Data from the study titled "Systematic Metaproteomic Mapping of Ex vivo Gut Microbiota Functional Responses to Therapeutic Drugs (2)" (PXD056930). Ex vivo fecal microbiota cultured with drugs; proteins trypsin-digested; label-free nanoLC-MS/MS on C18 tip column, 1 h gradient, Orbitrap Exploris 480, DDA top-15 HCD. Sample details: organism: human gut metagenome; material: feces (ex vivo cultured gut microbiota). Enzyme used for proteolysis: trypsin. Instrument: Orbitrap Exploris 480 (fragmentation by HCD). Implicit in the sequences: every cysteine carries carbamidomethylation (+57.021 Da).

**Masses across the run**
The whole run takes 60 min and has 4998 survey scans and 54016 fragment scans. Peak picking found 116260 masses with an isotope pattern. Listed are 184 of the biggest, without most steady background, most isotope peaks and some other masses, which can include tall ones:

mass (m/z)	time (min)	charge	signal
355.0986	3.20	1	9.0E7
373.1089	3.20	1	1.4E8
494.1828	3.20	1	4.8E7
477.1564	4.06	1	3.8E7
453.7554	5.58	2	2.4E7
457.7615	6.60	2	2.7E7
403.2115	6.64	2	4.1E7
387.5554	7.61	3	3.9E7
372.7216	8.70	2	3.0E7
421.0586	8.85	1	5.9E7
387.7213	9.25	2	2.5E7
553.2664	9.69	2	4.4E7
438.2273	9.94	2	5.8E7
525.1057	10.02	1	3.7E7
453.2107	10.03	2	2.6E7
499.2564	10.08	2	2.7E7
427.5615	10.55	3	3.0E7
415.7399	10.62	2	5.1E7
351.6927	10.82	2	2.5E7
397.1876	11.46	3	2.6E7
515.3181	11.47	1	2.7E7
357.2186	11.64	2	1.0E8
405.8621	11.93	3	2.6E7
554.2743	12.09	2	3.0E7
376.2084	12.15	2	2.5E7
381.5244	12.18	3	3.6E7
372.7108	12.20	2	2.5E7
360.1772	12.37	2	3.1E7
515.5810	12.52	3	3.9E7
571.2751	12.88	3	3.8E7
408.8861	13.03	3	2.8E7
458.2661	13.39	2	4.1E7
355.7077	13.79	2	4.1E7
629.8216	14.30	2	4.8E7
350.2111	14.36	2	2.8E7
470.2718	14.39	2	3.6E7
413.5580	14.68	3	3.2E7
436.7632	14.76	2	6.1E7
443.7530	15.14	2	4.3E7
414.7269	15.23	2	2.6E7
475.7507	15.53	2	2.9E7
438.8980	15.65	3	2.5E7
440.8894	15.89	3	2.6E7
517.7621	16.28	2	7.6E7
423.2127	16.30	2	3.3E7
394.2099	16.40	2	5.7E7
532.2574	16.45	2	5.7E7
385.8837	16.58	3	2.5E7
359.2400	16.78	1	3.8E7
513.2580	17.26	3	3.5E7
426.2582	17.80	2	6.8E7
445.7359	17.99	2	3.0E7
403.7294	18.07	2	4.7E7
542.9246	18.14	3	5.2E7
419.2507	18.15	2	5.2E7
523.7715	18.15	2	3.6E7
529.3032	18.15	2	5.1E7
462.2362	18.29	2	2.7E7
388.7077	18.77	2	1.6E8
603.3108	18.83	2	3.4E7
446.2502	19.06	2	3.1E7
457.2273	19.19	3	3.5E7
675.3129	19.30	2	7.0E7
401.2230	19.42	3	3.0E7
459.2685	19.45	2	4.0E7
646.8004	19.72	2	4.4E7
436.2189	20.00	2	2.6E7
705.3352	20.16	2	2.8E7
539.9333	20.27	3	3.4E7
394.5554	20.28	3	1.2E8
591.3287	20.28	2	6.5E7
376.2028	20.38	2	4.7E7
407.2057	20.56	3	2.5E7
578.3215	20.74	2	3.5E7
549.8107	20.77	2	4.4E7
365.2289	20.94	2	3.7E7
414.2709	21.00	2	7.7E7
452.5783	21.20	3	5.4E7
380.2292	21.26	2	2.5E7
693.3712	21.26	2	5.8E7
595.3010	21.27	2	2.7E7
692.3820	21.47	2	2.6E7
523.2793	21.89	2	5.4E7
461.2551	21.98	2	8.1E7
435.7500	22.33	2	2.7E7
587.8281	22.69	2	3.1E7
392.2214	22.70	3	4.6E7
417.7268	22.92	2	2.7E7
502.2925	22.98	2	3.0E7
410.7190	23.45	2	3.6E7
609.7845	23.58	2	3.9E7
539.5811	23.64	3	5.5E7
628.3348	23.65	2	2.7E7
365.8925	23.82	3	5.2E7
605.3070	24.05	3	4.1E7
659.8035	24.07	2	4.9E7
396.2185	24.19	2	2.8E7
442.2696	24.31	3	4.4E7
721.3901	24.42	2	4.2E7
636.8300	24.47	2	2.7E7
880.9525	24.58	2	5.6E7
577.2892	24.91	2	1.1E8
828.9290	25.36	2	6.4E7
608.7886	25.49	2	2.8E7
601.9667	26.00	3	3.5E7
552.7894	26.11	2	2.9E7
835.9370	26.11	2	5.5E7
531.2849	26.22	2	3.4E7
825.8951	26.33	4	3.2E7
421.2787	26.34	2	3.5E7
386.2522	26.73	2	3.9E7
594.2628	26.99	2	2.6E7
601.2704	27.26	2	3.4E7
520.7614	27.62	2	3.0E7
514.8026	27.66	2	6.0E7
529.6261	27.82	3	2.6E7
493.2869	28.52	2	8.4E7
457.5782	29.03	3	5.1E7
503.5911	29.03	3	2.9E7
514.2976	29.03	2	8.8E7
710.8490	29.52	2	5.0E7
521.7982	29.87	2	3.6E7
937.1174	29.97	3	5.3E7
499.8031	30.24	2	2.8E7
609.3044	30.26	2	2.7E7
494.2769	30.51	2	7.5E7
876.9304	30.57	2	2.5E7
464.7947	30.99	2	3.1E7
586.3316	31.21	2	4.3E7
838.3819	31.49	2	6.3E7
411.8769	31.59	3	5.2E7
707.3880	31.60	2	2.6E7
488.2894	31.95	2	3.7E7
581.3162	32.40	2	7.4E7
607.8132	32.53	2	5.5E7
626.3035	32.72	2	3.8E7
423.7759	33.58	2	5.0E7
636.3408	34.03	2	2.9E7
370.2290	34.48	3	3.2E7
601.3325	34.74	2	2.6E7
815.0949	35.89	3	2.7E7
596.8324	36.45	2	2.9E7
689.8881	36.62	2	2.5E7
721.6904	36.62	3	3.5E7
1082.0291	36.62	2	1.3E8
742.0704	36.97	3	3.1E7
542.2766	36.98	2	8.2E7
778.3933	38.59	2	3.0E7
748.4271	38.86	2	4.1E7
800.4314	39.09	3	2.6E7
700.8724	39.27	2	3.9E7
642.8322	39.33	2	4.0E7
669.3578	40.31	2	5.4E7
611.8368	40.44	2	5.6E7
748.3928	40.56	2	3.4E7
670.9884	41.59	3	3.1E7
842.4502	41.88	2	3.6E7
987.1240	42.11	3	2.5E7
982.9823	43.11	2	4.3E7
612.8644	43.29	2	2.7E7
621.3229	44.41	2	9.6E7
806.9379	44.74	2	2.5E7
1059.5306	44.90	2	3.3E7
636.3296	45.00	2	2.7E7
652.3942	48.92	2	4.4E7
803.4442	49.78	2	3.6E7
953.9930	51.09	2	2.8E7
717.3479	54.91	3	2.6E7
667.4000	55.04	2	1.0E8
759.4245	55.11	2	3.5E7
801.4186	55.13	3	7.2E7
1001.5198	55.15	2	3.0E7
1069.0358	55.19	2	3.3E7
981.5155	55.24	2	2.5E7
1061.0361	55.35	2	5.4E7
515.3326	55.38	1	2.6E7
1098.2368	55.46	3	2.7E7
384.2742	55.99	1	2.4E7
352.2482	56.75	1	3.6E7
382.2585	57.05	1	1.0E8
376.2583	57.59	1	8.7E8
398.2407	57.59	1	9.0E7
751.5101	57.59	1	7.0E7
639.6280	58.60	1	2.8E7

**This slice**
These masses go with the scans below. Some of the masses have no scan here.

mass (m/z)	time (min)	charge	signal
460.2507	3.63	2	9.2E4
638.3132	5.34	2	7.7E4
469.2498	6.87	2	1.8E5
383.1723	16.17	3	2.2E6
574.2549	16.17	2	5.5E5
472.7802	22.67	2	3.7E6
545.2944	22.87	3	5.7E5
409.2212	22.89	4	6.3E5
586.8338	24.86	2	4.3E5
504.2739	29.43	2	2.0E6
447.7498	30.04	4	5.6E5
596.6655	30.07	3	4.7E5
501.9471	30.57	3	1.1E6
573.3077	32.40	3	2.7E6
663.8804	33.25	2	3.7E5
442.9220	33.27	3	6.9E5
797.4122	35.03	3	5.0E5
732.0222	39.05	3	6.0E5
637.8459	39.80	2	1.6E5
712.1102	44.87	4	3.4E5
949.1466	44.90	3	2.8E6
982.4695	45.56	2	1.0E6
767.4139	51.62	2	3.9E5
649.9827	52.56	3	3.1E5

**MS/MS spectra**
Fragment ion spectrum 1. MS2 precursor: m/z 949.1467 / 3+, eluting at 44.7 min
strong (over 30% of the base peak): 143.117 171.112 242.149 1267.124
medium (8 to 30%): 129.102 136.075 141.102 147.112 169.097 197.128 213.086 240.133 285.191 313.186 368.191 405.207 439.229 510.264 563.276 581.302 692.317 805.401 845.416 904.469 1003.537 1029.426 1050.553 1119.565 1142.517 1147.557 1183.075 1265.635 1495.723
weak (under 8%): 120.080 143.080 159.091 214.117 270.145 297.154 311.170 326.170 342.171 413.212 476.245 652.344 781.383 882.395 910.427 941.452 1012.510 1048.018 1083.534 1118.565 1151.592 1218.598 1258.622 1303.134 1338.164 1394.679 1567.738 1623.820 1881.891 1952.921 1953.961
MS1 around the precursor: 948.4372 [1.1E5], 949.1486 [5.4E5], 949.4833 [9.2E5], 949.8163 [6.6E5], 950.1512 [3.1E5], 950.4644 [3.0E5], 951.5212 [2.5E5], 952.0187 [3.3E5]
Best candidate: AVAAPAAGAAAAAEEKTEFDVVLESAGSNK
Assignment confidence: secure, 99%
Peaks accounted for: [(147.112, "y1"), (405.207, "y4"), (476.245, "y5"), (563.276, "y6"), (692.317, "y7"), (805.401, "y8"), (904.469, "y9"), (1003.537, "y10"), (1118.565, "y11"), (1265.635, "y12"), (1394.679, "y13"), (1495.723, "y14"), (1623.820, "y15"), (1881.891, "y17"), (941.452, "y17++"), (1952.921, "y18"), (1048.018, "y20++"), (1083.534, "y21++"), (1147.557, "y23++"), (1183.075, "y24++"), (1218.598, "y25++"), (1267.124, "y26++"), (1338.164, "y28++"), (171.112, "b2"), (242.149, "b3"), (313.186, "b4"), (129.102, "y1-H2O"), (143.117, "a2"), (285.191, "a4"), (141.102, "AP-CO internal"), (143.080, "AA internal"), (169.097, "AP internal"), (214.117, "AAA internal"), (240.133, "AAP internal"), (297.154, "PAAG internal"), (311.170, "AAPA internal"), (368.191, "PAAGA internal"), (439.229, "PAAGAA internal"), (120.080, "immonium F"), (1119.565, "y11 isotope")]

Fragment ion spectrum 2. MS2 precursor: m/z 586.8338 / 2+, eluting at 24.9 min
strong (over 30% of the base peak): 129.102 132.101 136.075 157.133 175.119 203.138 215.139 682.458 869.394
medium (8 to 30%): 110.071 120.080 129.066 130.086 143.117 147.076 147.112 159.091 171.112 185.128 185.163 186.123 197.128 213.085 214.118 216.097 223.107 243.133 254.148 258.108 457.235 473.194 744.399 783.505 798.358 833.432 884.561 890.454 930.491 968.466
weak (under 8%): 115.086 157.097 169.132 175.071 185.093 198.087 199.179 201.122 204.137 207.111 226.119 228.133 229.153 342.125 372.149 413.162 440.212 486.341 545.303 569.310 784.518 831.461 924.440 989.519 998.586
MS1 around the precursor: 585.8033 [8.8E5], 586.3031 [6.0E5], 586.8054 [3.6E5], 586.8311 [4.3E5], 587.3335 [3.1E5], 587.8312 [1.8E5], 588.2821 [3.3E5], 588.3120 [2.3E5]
Best candidate: SSNTTPVVVLR
Assignment confidence: secure, 99%
Peaks accounted for: [(175.119, "y1"), (486.341, "y4"), (682.458, "y6"), (783.505, "y7"), (884.561, "y8"), (998.586, "y9"), (175.071, "b2"), (372.149, "b4-H2O"), (473.194, "b5-H2O"), (147.076, "a2")]

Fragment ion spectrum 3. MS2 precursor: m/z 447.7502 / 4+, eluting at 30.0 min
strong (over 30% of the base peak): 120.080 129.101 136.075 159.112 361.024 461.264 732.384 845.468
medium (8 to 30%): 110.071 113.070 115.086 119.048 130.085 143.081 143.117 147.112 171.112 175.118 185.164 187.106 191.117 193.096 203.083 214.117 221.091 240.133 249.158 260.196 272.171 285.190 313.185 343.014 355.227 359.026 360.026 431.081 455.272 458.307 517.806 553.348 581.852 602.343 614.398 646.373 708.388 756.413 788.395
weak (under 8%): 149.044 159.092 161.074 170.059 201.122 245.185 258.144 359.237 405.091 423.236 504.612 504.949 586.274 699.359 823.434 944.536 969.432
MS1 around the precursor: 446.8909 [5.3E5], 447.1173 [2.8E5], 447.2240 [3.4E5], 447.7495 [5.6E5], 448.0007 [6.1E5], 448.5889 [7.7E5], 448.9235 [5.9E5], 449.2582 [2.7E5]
Best candidate: LYGYEKLPDRPPLAR
Assignment confidence: secure, 99%
Peaks accounted for: [(175.118, "y1"), (359.237, "y3"), (553.348, "y5"), (355.227, "y6++"), (461.264, "y8++"), (517.806, "y9++"), (581.852, "y10++"), (646.373, "y11++"), (756.413, "y13++"), (504.612, "y13+++"), (249.158, "a2"), (136.075, "immonium Y"), (504.949, "y13+++ isotope")]
Likely co-fragmented peptide: SVAAAVLGDADKVK, charge 3, m/z 448.59; its peaks: y1 147.112, b2 187.106, b3 258.144, y7 732.384, y8 845.468, y9 944.536

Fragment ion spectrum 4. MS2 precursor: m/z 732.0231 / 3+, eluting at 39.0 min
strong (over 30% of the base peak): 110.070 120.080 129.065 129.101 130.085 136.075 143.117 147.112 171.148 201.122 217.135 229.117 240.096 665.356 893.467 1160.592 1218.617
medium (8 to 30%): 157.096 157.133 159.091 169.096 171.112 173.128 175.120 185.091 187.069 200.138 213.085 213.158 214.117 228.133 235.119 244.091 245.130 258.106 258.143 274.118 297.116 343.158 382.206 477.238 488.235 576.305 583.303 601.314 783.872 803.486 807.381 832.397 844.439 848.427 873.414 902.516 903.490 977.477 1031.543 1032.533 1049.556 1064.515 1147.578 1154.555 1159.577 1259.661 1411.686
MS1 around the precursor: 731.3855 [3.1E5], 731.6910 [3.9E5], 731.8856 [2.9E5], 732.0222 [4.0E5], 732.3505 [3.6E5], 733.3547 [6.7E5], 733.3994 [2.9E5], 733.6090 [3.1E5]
Best candidate: EQGITPHFQFDESLDTTVK selected as M+2
Assignment confidence: probable, 90%
Also possible: VNDEESIAGETGVDIYNLQK [outside chance, 5%]
More than one sequence is compatible with the scan.
Peaks accounted for (best match): [(147.112, "y1"), (382.206, "y7++"), (1154.555, "y10"), (783.872, "y13++"), (832.397, "y14++"), (258.106, "b2"), (129.101, "y1-H2O"), (130.085, "y1-NH3"), (240.096, "b2-H2O"), (297.116, "b3-H2O"), (110.070, "immonium H"), (120.080, "immonium F")]

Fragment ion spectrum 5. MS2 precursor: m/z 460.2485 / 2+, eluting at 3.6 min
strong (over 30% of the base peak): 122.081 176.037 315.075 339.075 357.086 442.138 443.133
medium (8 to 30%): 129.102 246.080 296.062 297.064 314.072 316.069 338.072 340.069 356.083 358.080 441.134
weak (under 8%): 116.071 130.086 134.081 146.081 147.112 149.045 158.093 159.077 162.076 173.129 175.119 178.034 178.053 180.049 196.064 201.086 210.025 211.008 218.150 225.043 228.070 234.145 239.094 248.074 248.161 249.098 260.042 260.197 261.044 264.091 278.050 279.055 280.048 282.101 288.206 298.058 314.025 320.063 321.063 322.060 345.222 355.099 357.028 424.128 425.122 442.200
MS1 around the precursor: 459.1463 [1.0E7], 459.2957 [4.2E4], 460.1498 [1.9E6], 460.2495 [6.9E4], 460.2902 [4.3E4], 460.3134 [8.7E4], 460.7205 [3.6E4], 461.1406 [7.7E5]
Best candidate: none found

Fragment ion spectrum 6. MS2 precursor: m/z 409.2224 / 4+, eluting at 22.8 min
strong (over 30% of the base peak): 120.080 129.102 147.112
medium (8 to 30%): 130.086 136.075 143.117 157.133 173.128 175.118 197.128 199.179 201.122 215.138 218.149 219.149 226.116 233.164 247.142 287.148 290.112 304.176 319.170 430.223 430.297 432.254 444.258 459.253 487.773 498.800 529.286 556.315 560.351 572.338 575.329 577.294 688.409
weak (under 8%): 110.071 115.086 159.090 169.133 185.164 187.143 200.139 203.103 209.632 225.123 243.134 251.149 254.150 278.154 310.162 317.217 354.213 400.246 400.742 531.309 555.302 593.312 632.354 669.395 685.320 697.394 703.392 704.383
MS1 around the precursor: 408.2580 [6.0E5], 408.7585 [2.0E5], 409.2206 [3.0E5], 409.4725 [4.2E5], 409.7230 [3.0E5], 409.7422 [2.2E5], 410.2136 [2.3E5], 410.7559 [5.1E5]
Best candidate: FRPQMSTVRPGVMK
Assignment confidence: probable, 95%
Peaks accounted for: [(147.112, "y1"), (278.154, "y2"), (444.258, "y8++"), (487.773, "y9++"), (304.176, "b2"), (529.286, "b4"), (129.102, "y1-H2O"), (130.086, "y1-NH3"), (287.148, "b2-NH3"), (254.150, "PGV internal"), (120.080, "immonium F")]

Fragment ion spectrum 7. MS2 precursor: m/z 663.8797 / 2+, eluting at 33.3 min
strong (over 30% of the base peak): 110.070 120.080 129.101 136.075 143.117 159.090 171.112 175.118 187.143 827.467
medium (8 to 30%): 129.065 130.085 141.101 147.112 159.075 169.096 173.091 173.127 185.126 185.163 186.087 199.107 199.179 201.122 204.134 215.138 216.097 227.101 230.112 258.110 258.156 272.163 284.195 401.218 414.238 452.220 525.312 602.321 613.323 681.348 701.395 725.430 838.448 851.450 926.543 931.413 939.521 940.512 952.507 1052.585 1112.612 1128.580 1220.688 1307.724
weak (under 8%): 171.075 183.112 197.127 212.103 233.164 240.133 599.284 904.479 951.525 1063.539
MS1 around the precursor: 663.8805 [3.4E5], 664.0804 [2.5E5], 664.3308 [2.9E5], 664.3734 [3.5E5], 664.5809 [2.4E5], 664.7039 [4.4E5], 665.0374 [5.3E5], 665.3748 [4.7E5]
Best candidate: TLWVPALKQDR
Assignment confidence: probable, 90%
Peaks accounted for: [(175.118, "y1"), (827.467, "y7"), (414.238, "y7++"), (926.543, "y8"), (1112.612, "y9"), (215.138, "b2"), (401.218, "b3"), (197.127, "b2-H2O"), (187.143, "a2"), (159.090, "immonium W")]
Likely co-fragmented peptide: HSQVFSTAEDNQSAVTIHVLQGER, charge 4, m/z 664.08; its peaks: b4 452.220, y5 602.321, y7 838.448, y8 951.525

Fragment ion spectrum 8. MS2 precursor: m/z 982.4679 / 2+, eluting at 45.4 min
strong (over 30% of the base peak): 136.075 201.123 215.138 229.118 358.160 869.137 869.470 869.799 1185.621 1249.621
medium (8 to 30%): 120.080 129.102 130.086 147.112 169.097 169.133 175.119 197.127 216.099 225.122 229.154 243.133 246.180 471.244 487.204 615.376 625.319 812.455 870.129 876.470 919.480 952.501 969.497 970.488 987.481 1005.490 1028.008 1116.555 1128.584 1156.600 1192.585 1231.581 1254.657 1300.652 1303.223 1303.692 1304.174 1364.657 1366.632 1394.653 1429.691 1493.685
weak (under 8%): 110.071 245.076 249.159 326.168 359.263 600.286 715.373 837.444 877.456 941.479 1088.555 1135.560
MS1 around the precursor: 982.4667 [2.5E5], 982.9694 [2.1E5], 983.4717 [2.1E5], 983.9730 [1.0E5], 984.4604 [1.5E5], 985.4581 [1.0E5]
Best candidate: DIELEDPFENM(ox)GAQLVK
Assignment confidence: secure, 99%
Peaks accounted for: [(147.112, "y1"), (246.180, "y2"), (359.263, "y3"), (615.376, "y6"), (1005.490, "y9"), (1249.621, "y11"), (625.319, "y11++"), (1364.657, "y12"), (1493.685, "y13"), (229.118, "b2"), (358.160, "b3"), (471.244, "b4"), (600.286, "b5"), (129.102, "y1-H2O"), (130.086, "y1-NH3"), (229.154, "y2-NH3"), (812.455, "y8-CH4SO"), (987.481, "y9-H2O"), (1185.621, "y11-CH4SO"), (1300.652, "y12-CH4SO"), (1429.691, "y13-CH4SO"), (201.123, "a2"), (215.138, "IE-CO internal"), (225.122, "IE-H2O internal"), (243.133, "IE internal"), (245.076, "ED internal"), (487.204, "ELED internal"), (120.080, "immonium F")]

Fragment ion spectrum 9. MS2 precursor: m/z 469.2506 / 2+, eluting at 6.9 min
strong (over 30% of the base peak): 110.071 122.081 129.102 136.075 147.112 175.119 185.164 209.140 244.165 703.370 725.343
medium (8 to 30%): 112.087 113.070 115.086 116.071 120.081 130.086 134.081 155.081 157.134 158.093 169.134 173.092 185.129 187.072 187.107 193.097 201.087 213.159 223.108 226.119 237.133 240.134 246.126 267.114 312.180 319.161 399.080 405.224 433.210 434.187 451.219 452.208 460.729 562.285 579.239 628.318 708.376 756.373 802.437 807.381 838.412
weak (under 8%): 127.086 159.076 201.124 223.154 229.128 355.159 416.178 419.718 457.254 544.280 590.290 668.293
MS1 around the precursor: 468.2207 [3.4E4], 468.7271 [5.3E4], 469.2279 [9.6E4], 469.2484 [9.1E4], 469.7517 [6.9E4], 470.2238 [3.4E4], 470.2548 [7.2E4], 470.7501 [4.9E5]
Best candidate: no reliable match

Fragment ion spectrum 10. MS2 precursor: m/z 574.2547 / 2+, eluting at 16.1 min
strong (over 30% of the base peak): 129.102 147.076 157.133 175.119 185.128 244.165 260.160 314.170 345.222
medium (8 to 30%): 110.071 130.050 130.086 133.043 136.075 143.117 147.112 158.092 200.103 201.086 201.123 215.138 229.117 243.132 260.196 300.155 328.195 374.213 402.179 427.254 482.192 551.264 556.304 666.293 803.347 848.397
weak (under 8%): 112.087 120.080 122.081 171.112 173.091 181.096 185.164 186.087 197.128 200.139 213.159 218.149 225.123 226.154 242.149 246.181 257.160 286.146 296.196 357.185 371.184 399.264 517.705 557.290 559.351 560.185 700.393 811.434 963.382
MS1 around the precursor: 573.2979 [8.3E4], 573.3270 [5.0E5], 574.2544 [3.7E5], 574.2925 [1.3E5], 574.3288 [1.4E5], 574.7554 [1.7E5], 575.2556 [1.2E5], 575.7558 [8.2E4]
Best candidate: LACHDFCPK
Assignment confidence: secure, 99%
Peaks accounted for: [(147.112, "y1"), (244.165, "y2"), (551.264, "y4"), (666.293, "y5"), (803.347, "y6"), (402.179, "y6++"), (963.382, "y7"), (482.192, "y7++"), (517.705, "y8++"), (185.128, "b2"), (129.102, "y1-H2O"), (130.086, "y1-NH3"), (226.154, "y2-H2O"), (157.133, "a2"), (110.071, "immonium H"), (120.080, "immonium F"), (133.043, "immonium C(cam)")]

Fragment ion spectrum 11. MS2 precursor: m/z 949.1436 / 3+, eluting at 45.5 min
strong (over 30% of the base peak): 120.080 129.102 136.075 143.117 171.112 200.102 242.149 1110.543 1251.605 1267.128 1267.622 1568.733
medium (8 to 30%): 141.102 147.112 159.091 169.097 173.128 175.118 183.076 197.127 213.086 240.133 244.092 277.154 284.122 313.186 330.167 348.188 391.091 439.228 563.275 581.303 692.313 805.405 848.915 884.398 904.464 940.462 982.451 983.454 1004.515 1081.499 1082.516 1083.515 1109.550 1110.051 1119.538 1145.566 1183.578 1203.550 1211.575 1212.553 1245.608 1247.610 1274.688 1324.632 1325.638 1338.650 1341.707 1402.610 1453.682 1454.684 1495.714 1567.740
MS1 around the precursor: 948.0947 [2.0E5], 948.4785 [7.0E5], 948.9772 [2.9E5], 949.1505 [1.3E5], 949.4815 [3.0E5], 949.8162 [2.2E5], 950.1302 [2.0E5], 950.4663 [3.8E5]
The same precursor as scan 1. Shared peaks include that scan's y1, y6, y7, y8, y9, y14, y21++ and y26++.
Best candidate: AVAAPAAGAAAAAEEKTEFDVVLESAGSNK
Assignment confidence: probable, 90%
Peaks accounted for: [(147.112, "y1"), (348.188, "y3"), (563.275, "y6"), (692.313, "y7"), (805.405, "y8"), (904.464, "y9"), (1495.714, "y14"), (1083.515, "y21++"), (1267.128, "y26++"), (171.112, "b2"), (242.149, "b3"), (313.186, "b4"), (129.102, "y1-H2O"), (1247.610, "y12-H2O"), (1110.051, "y22-H2O++"), (1110.543, "y22-NH3++"), (143.117, "a2"), (200.102, "AAG internal"), (240.133, "AAP internal"), (330.167, "LES internal"), (439.228, "PAAGAA internal"), (120.080, "immonium F"), (1267.622, "y26++ isotope")]

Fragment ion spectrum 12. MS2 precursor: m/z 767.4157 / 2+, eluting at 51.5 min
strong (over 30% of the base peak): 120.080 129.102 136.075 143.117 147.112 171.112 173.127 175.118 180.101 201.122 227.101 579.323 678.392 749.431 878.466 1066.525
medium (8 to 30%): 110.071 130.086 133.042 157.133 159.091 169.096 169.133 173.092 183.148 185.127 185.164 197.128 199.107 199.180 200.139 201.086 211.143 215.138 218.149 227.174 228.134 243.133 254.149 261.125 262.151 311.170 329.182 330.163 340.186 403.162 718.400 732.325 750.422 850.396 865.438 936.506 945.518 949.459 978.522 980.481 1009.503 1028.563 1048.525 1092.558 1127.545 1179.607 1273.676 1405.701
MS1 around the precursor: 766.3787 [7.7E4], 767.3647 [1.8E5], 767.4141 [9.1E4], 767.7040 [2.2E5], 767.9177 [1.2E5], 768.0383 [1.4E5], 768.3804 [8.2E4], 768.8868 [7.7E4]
Best candidate: GLTGLNLM(ox)TILESR
Assignment confidence: secure, 99%
Peaks accounted for: [(175.118, "y1"), (262.151, "y2"), (718.400, "y6"), (865.438, "y7"), (978.522, "y8"), (1092.558, "y9"), (171.112, "b2"), (329.182, "b4"), (1028.563, "y9-CH4SO"), (254.149, "b3-H2O"), (311.170, "b4-H2O"), (143.117, "a2")]
Likely co-fragmented peptide: SIECIEYPELGMEAVYQIR, charge 3, m/z 767.37; its peaks: b2 201.122, b3 330.163, y4 579.323, y5 678.392, y7 878.466, y8 1009.503, y9 1066.525, y10 1179.607, y12 1405.701

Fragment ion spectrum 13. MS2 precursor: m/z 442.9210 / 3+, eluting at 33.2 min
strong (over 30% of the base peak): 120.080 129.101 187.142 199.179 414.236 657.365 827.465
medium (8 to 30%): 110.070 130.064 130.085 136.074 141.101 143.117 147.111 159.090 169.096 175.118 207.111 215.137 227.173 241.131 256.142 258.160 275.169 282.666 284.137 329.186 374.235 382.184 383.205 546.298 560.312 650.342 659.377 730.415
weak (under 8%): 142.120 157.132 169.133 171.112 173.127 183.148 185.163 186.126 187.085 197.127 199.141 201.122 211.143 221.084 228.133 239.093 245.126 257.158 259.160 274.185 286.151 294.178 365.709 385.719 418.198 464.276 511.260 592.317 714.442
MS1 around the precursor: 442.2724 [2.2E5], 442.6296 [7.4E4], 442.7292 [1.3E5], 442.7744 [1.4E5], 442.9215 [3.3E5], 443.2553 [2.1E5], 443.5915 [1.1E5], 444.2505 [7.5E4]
Same neutral mass as scan 7, at another charge and at about the same time. Recurring here: that scan's b2, y1, y7 and y7++.
Best candidate: TLWVPALKQDR
Assignment confidence: secure, 99%
Peaks accounted for: [(175.118, "y1"), (418.198, "y3"), (546.298, "y4"), (659.377, "y5"), (730.415, "y6"), (365.709, "y6++"), (827.465, "y7"), (414.236, "y7++"), (215.137, "b2"), (197.127, "b2-H2O"), (383.205, "b3-H2O"), (187.142, "a2"), (159.090, "immonium W")]

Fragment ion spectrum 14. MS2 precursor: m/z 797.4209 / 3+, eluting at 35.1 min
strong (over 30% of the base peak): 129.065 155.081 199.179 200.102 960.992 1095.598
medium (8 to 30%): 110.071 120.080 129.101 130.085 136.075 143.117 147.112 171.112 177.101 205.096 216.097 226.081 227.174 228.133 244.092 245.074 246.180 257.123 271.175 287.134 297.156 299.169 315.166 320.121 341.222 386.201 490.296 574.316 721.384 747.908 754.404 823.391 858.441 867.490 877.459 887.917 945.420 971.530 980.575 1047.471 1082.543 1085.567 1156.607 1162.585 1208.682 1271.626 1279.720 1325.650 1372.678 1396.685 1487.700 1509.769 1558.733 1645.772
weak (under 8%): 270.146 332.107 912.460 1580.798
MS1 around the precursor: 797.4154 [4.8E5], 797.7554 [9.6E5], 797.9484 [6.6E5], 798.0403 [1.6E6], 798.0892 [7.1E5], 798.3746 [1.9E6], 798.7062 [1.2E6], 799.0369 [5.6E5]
Best candidate: LLNHSELAHAPCAPGTLETLSR selected as M+3
Assignment confidence: outside chance, 35%
Peaks accounted for: [(1372.678, "y13"), (1509.769, "y14"), (1580.798, "y15"), (227.174, "b2"), (341.222, "b3"), (1325.650, "b12-H2O"), (1396.685, "b13-H2O"), (199.179, "a2"), (110.071, "immonium H")]

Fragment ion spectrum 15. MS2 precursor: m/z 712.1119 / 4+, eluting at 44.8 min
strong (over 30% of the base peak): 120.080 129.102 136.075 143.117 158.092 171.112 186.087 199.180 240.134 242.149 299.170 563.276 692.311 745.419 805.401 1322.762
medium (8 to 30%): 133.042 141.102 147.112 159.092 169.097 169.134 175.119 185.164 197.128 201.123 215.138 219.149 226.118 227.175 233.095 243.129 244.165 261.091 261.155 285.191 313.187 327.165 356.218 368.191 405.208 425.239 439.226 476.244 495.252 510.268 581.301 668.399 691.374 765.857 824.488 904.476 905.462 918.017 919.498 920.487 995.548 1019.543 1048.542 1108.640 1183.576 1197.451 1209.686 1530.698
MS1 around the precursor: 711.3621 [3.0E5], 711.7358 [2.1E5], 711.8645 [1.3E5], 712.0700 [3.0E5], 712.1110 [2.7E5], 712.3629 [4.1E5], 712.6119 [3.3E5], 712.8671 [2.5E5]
Same neutral mass as scan 1, at another charge and at about the same time. Recurring here: scan 1's b3, b4, y1, y4, y5, y6, y8 and y9.
Best candidate: AVAAPAAGAAAAAEEKTEFDVVLESAGSNK
Assignment confidence: probable, 90%
Peaks accounted for: [(147.112, "y1"), (261.155, "y2"), (405.208, "y4"), (476.244, "y5"), (563.276, "y6"), (805.401, "y8"), (904.476, "y9"), (171.112, "b2"), (242.149, "b3"), (313.187, "b4"), (129.102, "y1-H2O"), (143.117, "a2"), (285.191, "a4"), (240.134, "AAP internal"), (368.191, "PAAGA internal"), (439.226, "PAAGAA internal"), (120.080, "immonium F")]

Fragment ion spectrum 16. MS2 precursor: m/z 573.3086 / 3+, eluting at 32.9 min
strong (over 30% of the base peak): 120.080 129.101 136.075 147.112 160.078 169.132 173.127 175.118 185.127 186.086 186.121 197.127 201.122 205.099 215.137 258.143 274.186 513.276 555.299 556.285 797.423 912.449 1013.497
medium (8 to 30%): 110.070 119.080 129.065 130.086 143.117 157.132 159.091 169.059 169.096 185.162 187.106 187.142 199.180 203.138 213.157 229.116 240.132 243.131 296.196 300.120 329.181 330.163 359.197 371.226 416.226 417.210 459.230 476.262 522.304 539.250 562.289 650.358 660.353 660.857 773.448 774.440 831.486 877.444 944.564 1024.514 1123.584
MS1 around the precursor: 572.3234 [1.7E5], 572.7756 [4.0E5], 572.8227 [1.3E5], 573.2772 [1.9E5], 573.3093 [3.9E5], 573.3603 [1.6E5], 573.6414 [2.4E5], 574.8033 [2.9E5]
Best candidate: GQNVPVVFFNKEPSR
Assignment confidence: probable, 90%
Peaks accounted for: [(175.118, "y1"), (359.197, "y3"), (877.444, "y7"), (1024.514, "y8"), (1123.584, "y9"), (562.289, "y9++"), (660.353, "y11++"), (186.086, "b2"), (169.059, "b2-NH3"), (120.080, "immonium F"), (660.857, "y11++ isotope")]

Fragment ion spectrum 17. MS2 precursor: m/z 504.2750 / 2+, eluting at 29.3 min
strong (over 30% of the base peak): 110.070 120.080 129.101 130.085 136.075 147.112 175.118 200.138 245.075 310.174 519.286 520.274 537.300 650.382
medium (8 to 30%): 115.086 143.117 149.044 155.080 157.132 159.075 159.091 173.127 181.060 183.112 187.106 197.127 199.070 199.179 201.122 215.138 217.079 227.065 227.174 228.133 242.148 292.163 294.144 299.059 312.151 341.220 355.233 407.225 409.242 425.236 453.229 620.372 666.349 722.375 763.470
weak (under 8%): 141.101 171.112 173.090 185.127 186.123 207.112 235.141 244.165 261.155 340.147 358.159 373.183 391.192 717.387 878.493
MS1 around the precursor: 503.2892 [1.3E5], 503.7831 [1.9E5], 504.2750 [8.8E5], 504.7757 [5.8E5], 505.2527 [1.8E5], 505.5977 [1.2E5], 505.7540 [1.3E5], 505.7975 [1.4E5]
Best candidate: EDLLYNLK
Assignment confidence: secure, 99%
Peaks accounted for: [(147.112, "y1"), (537.300, "y4"), (650.382, "y5"), (763.470, "y6"), (878.493, "y7"), (245.075, "b2"), (358.159, "b3"), (129.101, "y1-H2O"), (130.085, "y1-NH3"), (519.286, "y4-H2O"), (520.274, "y4-NH3"), (227.065, "b2-H2O"), (340.147, "b3-H2O"), (453.229, "b4-H2O"), (217.079, "a2"), (391.192, "LYN internal"), (136.075, "immonium Y")]

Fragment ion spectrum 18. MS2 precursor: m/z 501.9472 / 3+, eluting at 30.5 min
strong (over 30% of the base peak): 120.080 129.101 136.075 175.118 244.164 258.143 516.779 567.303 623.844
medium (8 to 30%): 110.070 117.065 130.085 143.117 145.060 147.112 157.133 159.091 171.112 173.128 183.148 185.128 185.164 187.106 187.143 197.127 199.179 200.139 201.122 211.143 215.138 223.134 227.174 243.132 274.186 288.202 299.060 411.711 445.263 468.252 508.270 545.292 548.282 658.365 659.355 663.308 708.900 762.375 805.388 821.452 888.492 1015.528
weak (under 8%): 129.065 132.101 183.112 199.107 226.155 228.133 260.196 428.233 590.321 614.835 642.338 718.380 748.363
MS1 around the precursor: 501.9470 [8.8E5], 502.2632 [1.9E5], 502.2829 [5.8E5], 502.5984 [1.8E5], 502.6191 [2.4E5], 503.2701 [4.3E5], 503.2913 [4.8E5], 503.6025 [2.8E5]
Best candidate: SGLITPIYVDNRR
Assignment confidence: secure, 99%
Peaks accounted for: [(175.118, "y1"), (445.263, "y3"), (223.134, "y3++"), (659.355, "y5"), (411.711, "y6++"), (468.252, "y7++"), (516.779, "y8++"), (567.303, "y9++"), (623.844, "y10++"), (708.900, "y12++"), (145.060, "b2"), (258.143, "b3"), (428.233, "y3-NH3"), (805.388, "y6-NH3"), (1015.528, "y8-NH3"), (508.270, "y8-NH3++"), (614.835, "y10-H2O++"), (117.065, "a2"), (136.075, "immonium Y")]

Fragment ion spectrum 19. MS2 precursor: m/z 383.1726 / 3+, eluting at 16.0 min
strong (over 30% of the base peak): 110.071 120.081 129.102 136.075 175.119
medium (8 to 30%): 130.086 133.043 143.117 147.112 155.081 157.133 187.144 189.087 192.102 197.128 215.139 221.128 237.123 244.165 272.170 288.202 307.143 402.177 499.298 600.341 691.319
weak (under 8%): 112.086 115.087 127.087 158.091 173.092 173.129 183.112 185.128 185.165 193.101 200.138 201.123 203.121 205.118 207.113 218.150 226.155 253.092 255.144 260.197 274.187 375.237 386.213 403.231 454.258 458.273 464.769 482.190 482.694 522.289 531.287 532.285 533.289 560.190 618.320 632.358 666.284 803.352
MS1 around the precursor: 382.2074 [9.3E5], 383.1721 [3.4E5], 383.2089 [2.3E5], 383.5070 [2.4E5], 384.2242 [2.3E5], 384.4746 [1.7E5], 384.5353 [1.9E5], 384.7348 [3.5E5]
The same neutral mass as scan 10, at another charge and at about the same time. Shared peaks include scan 10's b2, y1, y2, y5, y6, y6++ and y7++.
Best candidate: LACHDFCPK
Assignment confidence: secure, 99%
Peaks accounted for: [(147.112, "y1"), (244.165, "y2"), (666.284, "y5"), (803.352, "y6"), (402.177, "y6++"), (482.190, "y7++"), (185.128, "b2"), (129.102, "y1-H2O"), (130.086, "y1-NH3"), (226.155, "y2-H2O"), (157.133, "a2"), (560.190, "CHDF internal"), (110.071, "immonium H"), (120.081, "immonium F"), (133.043, "immonium C(cam)"), (482.694, "y7++ isotope")]

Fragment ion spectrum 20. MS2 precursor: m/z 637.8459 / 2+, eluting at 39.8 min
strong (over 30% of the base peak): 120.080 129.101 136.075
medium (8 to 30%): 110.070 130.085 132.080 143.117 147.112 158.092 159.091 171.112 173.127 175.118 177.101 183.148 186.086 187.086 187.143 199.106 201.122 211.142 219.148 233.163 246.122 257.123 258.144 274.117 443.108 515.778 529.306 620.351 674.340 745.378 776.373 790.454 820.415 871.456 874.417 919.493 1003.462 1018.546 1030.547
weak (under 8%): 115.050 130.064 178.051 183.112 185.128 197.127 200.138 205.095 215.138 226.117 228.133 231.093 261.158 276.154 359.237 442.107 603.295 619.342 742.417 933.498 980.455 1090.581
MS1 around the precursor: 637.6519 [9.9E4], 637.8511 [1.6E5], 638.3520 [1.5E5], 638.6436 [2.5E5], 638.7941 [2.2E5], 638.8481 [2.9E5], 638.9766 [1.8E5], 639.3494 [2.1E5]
Best candidate: NAAVEAVFALNR
Assignment confidence: secure, 99%
Peaks accounted for: [(175.118, "y1"), (620.351, "y5"), (790.454, "y7"), (919.493, "y8"), (186.086, "b2"), (257.123, "b3"), (158.092, "a2"), (120.080, "immonium F")]

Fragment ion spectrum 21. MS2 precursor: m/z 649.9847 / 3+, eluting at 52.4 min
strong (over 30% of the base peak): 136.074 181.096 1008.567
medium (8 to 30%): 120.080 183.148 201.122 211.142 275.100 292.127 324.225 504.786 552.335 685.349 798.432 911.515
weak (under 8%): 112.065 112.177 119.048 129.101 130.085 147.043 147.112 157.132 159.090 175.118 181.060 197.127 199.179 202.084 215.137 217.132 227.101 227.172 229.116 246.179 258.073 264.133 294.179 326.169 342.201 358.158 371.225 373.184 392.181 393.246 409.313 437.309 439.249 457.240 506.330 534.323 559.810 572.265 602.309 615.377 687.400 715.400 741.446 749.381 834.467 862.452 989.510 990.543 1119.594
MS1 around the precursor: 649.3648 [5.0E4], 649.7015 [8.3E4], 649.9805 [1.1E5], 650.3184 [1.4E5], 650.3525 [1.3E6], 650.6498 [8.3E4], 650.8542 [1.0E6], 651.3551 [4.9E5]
Relative to scan 8, this peptide measures about 15.99 Da lighter. The peaks in common include that scan's b2, b3, y1, y2 and y6.
Best candidate: DIELEDPFENMGAQLVK
Assignment confidence: probable, 90%
Peaks accounted for: [(147.112, "y1"), (246.179, "y2"), (615.377, "y6"), (229.116, "b2"), (358.158, "b3"), (129.101, "y1-H2O"), (130.085, "y1-NH3"), (201.122, "a2"), (120.080, "immonium F")]
Likely co-fragmented peptide: YQPLLLDYFK, charge 2, m/z 650.36; its peaks: b2 292.127, y2 294.179, y3 457.240, y4 572.265, y5 685.349, y6 798.432, y7 911.515, y8 1008.567

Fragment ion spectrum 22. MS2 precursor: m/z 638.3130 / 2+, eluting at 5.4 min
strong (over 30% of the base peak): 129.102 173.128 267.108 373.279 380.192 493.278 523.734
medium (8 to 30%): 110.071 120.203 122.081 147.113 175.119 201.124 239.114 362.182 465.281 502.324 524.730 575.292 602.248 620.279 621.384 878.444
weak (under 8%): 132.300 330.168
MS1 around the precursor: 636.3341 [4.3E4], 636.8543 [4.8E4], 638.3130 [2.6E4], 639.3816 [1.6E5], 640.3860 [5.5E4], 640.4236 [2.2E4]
Best candidate: no confident match

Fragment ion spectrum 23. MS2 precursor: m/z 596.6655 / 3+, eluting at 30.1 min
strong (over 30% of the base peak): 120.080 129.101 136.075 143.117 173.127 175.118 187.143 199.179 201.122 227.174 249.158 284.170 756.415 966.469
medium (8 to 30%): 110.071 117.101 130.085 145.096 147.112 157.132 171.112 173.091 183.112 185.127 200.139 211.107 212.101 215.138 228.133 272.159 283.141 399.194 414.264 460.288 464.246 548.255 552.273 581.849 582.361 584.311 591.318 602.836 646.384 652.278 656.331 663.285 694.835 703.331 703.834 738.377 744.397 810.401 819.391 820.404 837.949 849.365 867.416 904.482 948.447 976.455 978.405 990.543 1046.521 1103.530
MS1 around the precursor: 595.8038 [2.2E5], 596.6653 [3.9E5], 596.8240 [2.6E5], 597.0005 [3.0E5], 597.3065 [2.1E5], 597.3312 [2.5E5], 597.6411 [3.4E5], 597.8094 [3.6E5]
The same neutral mass as scan 3, at another charge and at about the same time. The peaks in common include that scan's y1, y10++, y11++ and y13++.
Best candidate: LYGYEKLPDRPPLAR
Assignment confidence: probable, 90%
Peaks accounted for: [(175.118, "y1"), (581.849, "y10++"), (646.384, "y11++"), (756.415, "y13++"), (837.949, "y14++"), (904.482, "y8-NH3"), (249.158, "a2"), (136.075, "immonium Y")]

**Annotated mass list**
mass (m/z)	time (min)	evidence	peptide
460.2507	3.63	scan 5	no label
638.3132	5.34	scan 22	no label
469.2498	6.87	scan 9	no label
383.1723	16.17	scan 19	LACHDFCPK
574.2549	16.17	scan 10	LACHDFCPK
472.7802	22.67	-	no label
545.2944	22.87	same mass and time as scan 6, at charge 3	FRPQMSTVRPGVMK
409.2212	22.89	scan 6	FRPQMSTVRPGVMK
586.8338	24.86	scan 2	SSNTTPVVVLR
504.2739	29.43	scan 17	EDLLYNLK
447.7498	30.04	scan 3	LYGYEKLPDRPPLAR
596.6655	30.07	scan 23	LYGYEKLPDRPPLAR
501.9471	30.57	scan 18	SGLITPIYVDNRR
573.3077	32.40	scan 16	GQNVPVVFFNKEPSR
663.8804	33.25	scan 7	TLWVPALKQDR
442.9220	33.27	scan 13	TLWVPALKQDR
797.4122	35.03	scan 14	LLNHSELAHAPCAPGTLETLSR selected as M+3 (only a guess)
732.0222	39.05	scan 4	EQGITPHFQFDESLDTTVK selected as M+2
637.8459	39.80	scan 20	NAAVEAVFALNR
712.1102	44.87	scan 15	AVAAPAAGAAAAAEEKTEFDVVLESAGSNK
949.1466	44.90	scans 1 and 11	AVAAPAAGAAAAAEEKTEFDVVLESAGSNK
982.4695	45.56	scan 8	DIELEDPFENM(ox)GAQLVK
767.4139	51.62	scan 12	GLTGLNLM(ox)TILESR
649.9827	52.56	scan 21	DIELEDPFENMGAQLVK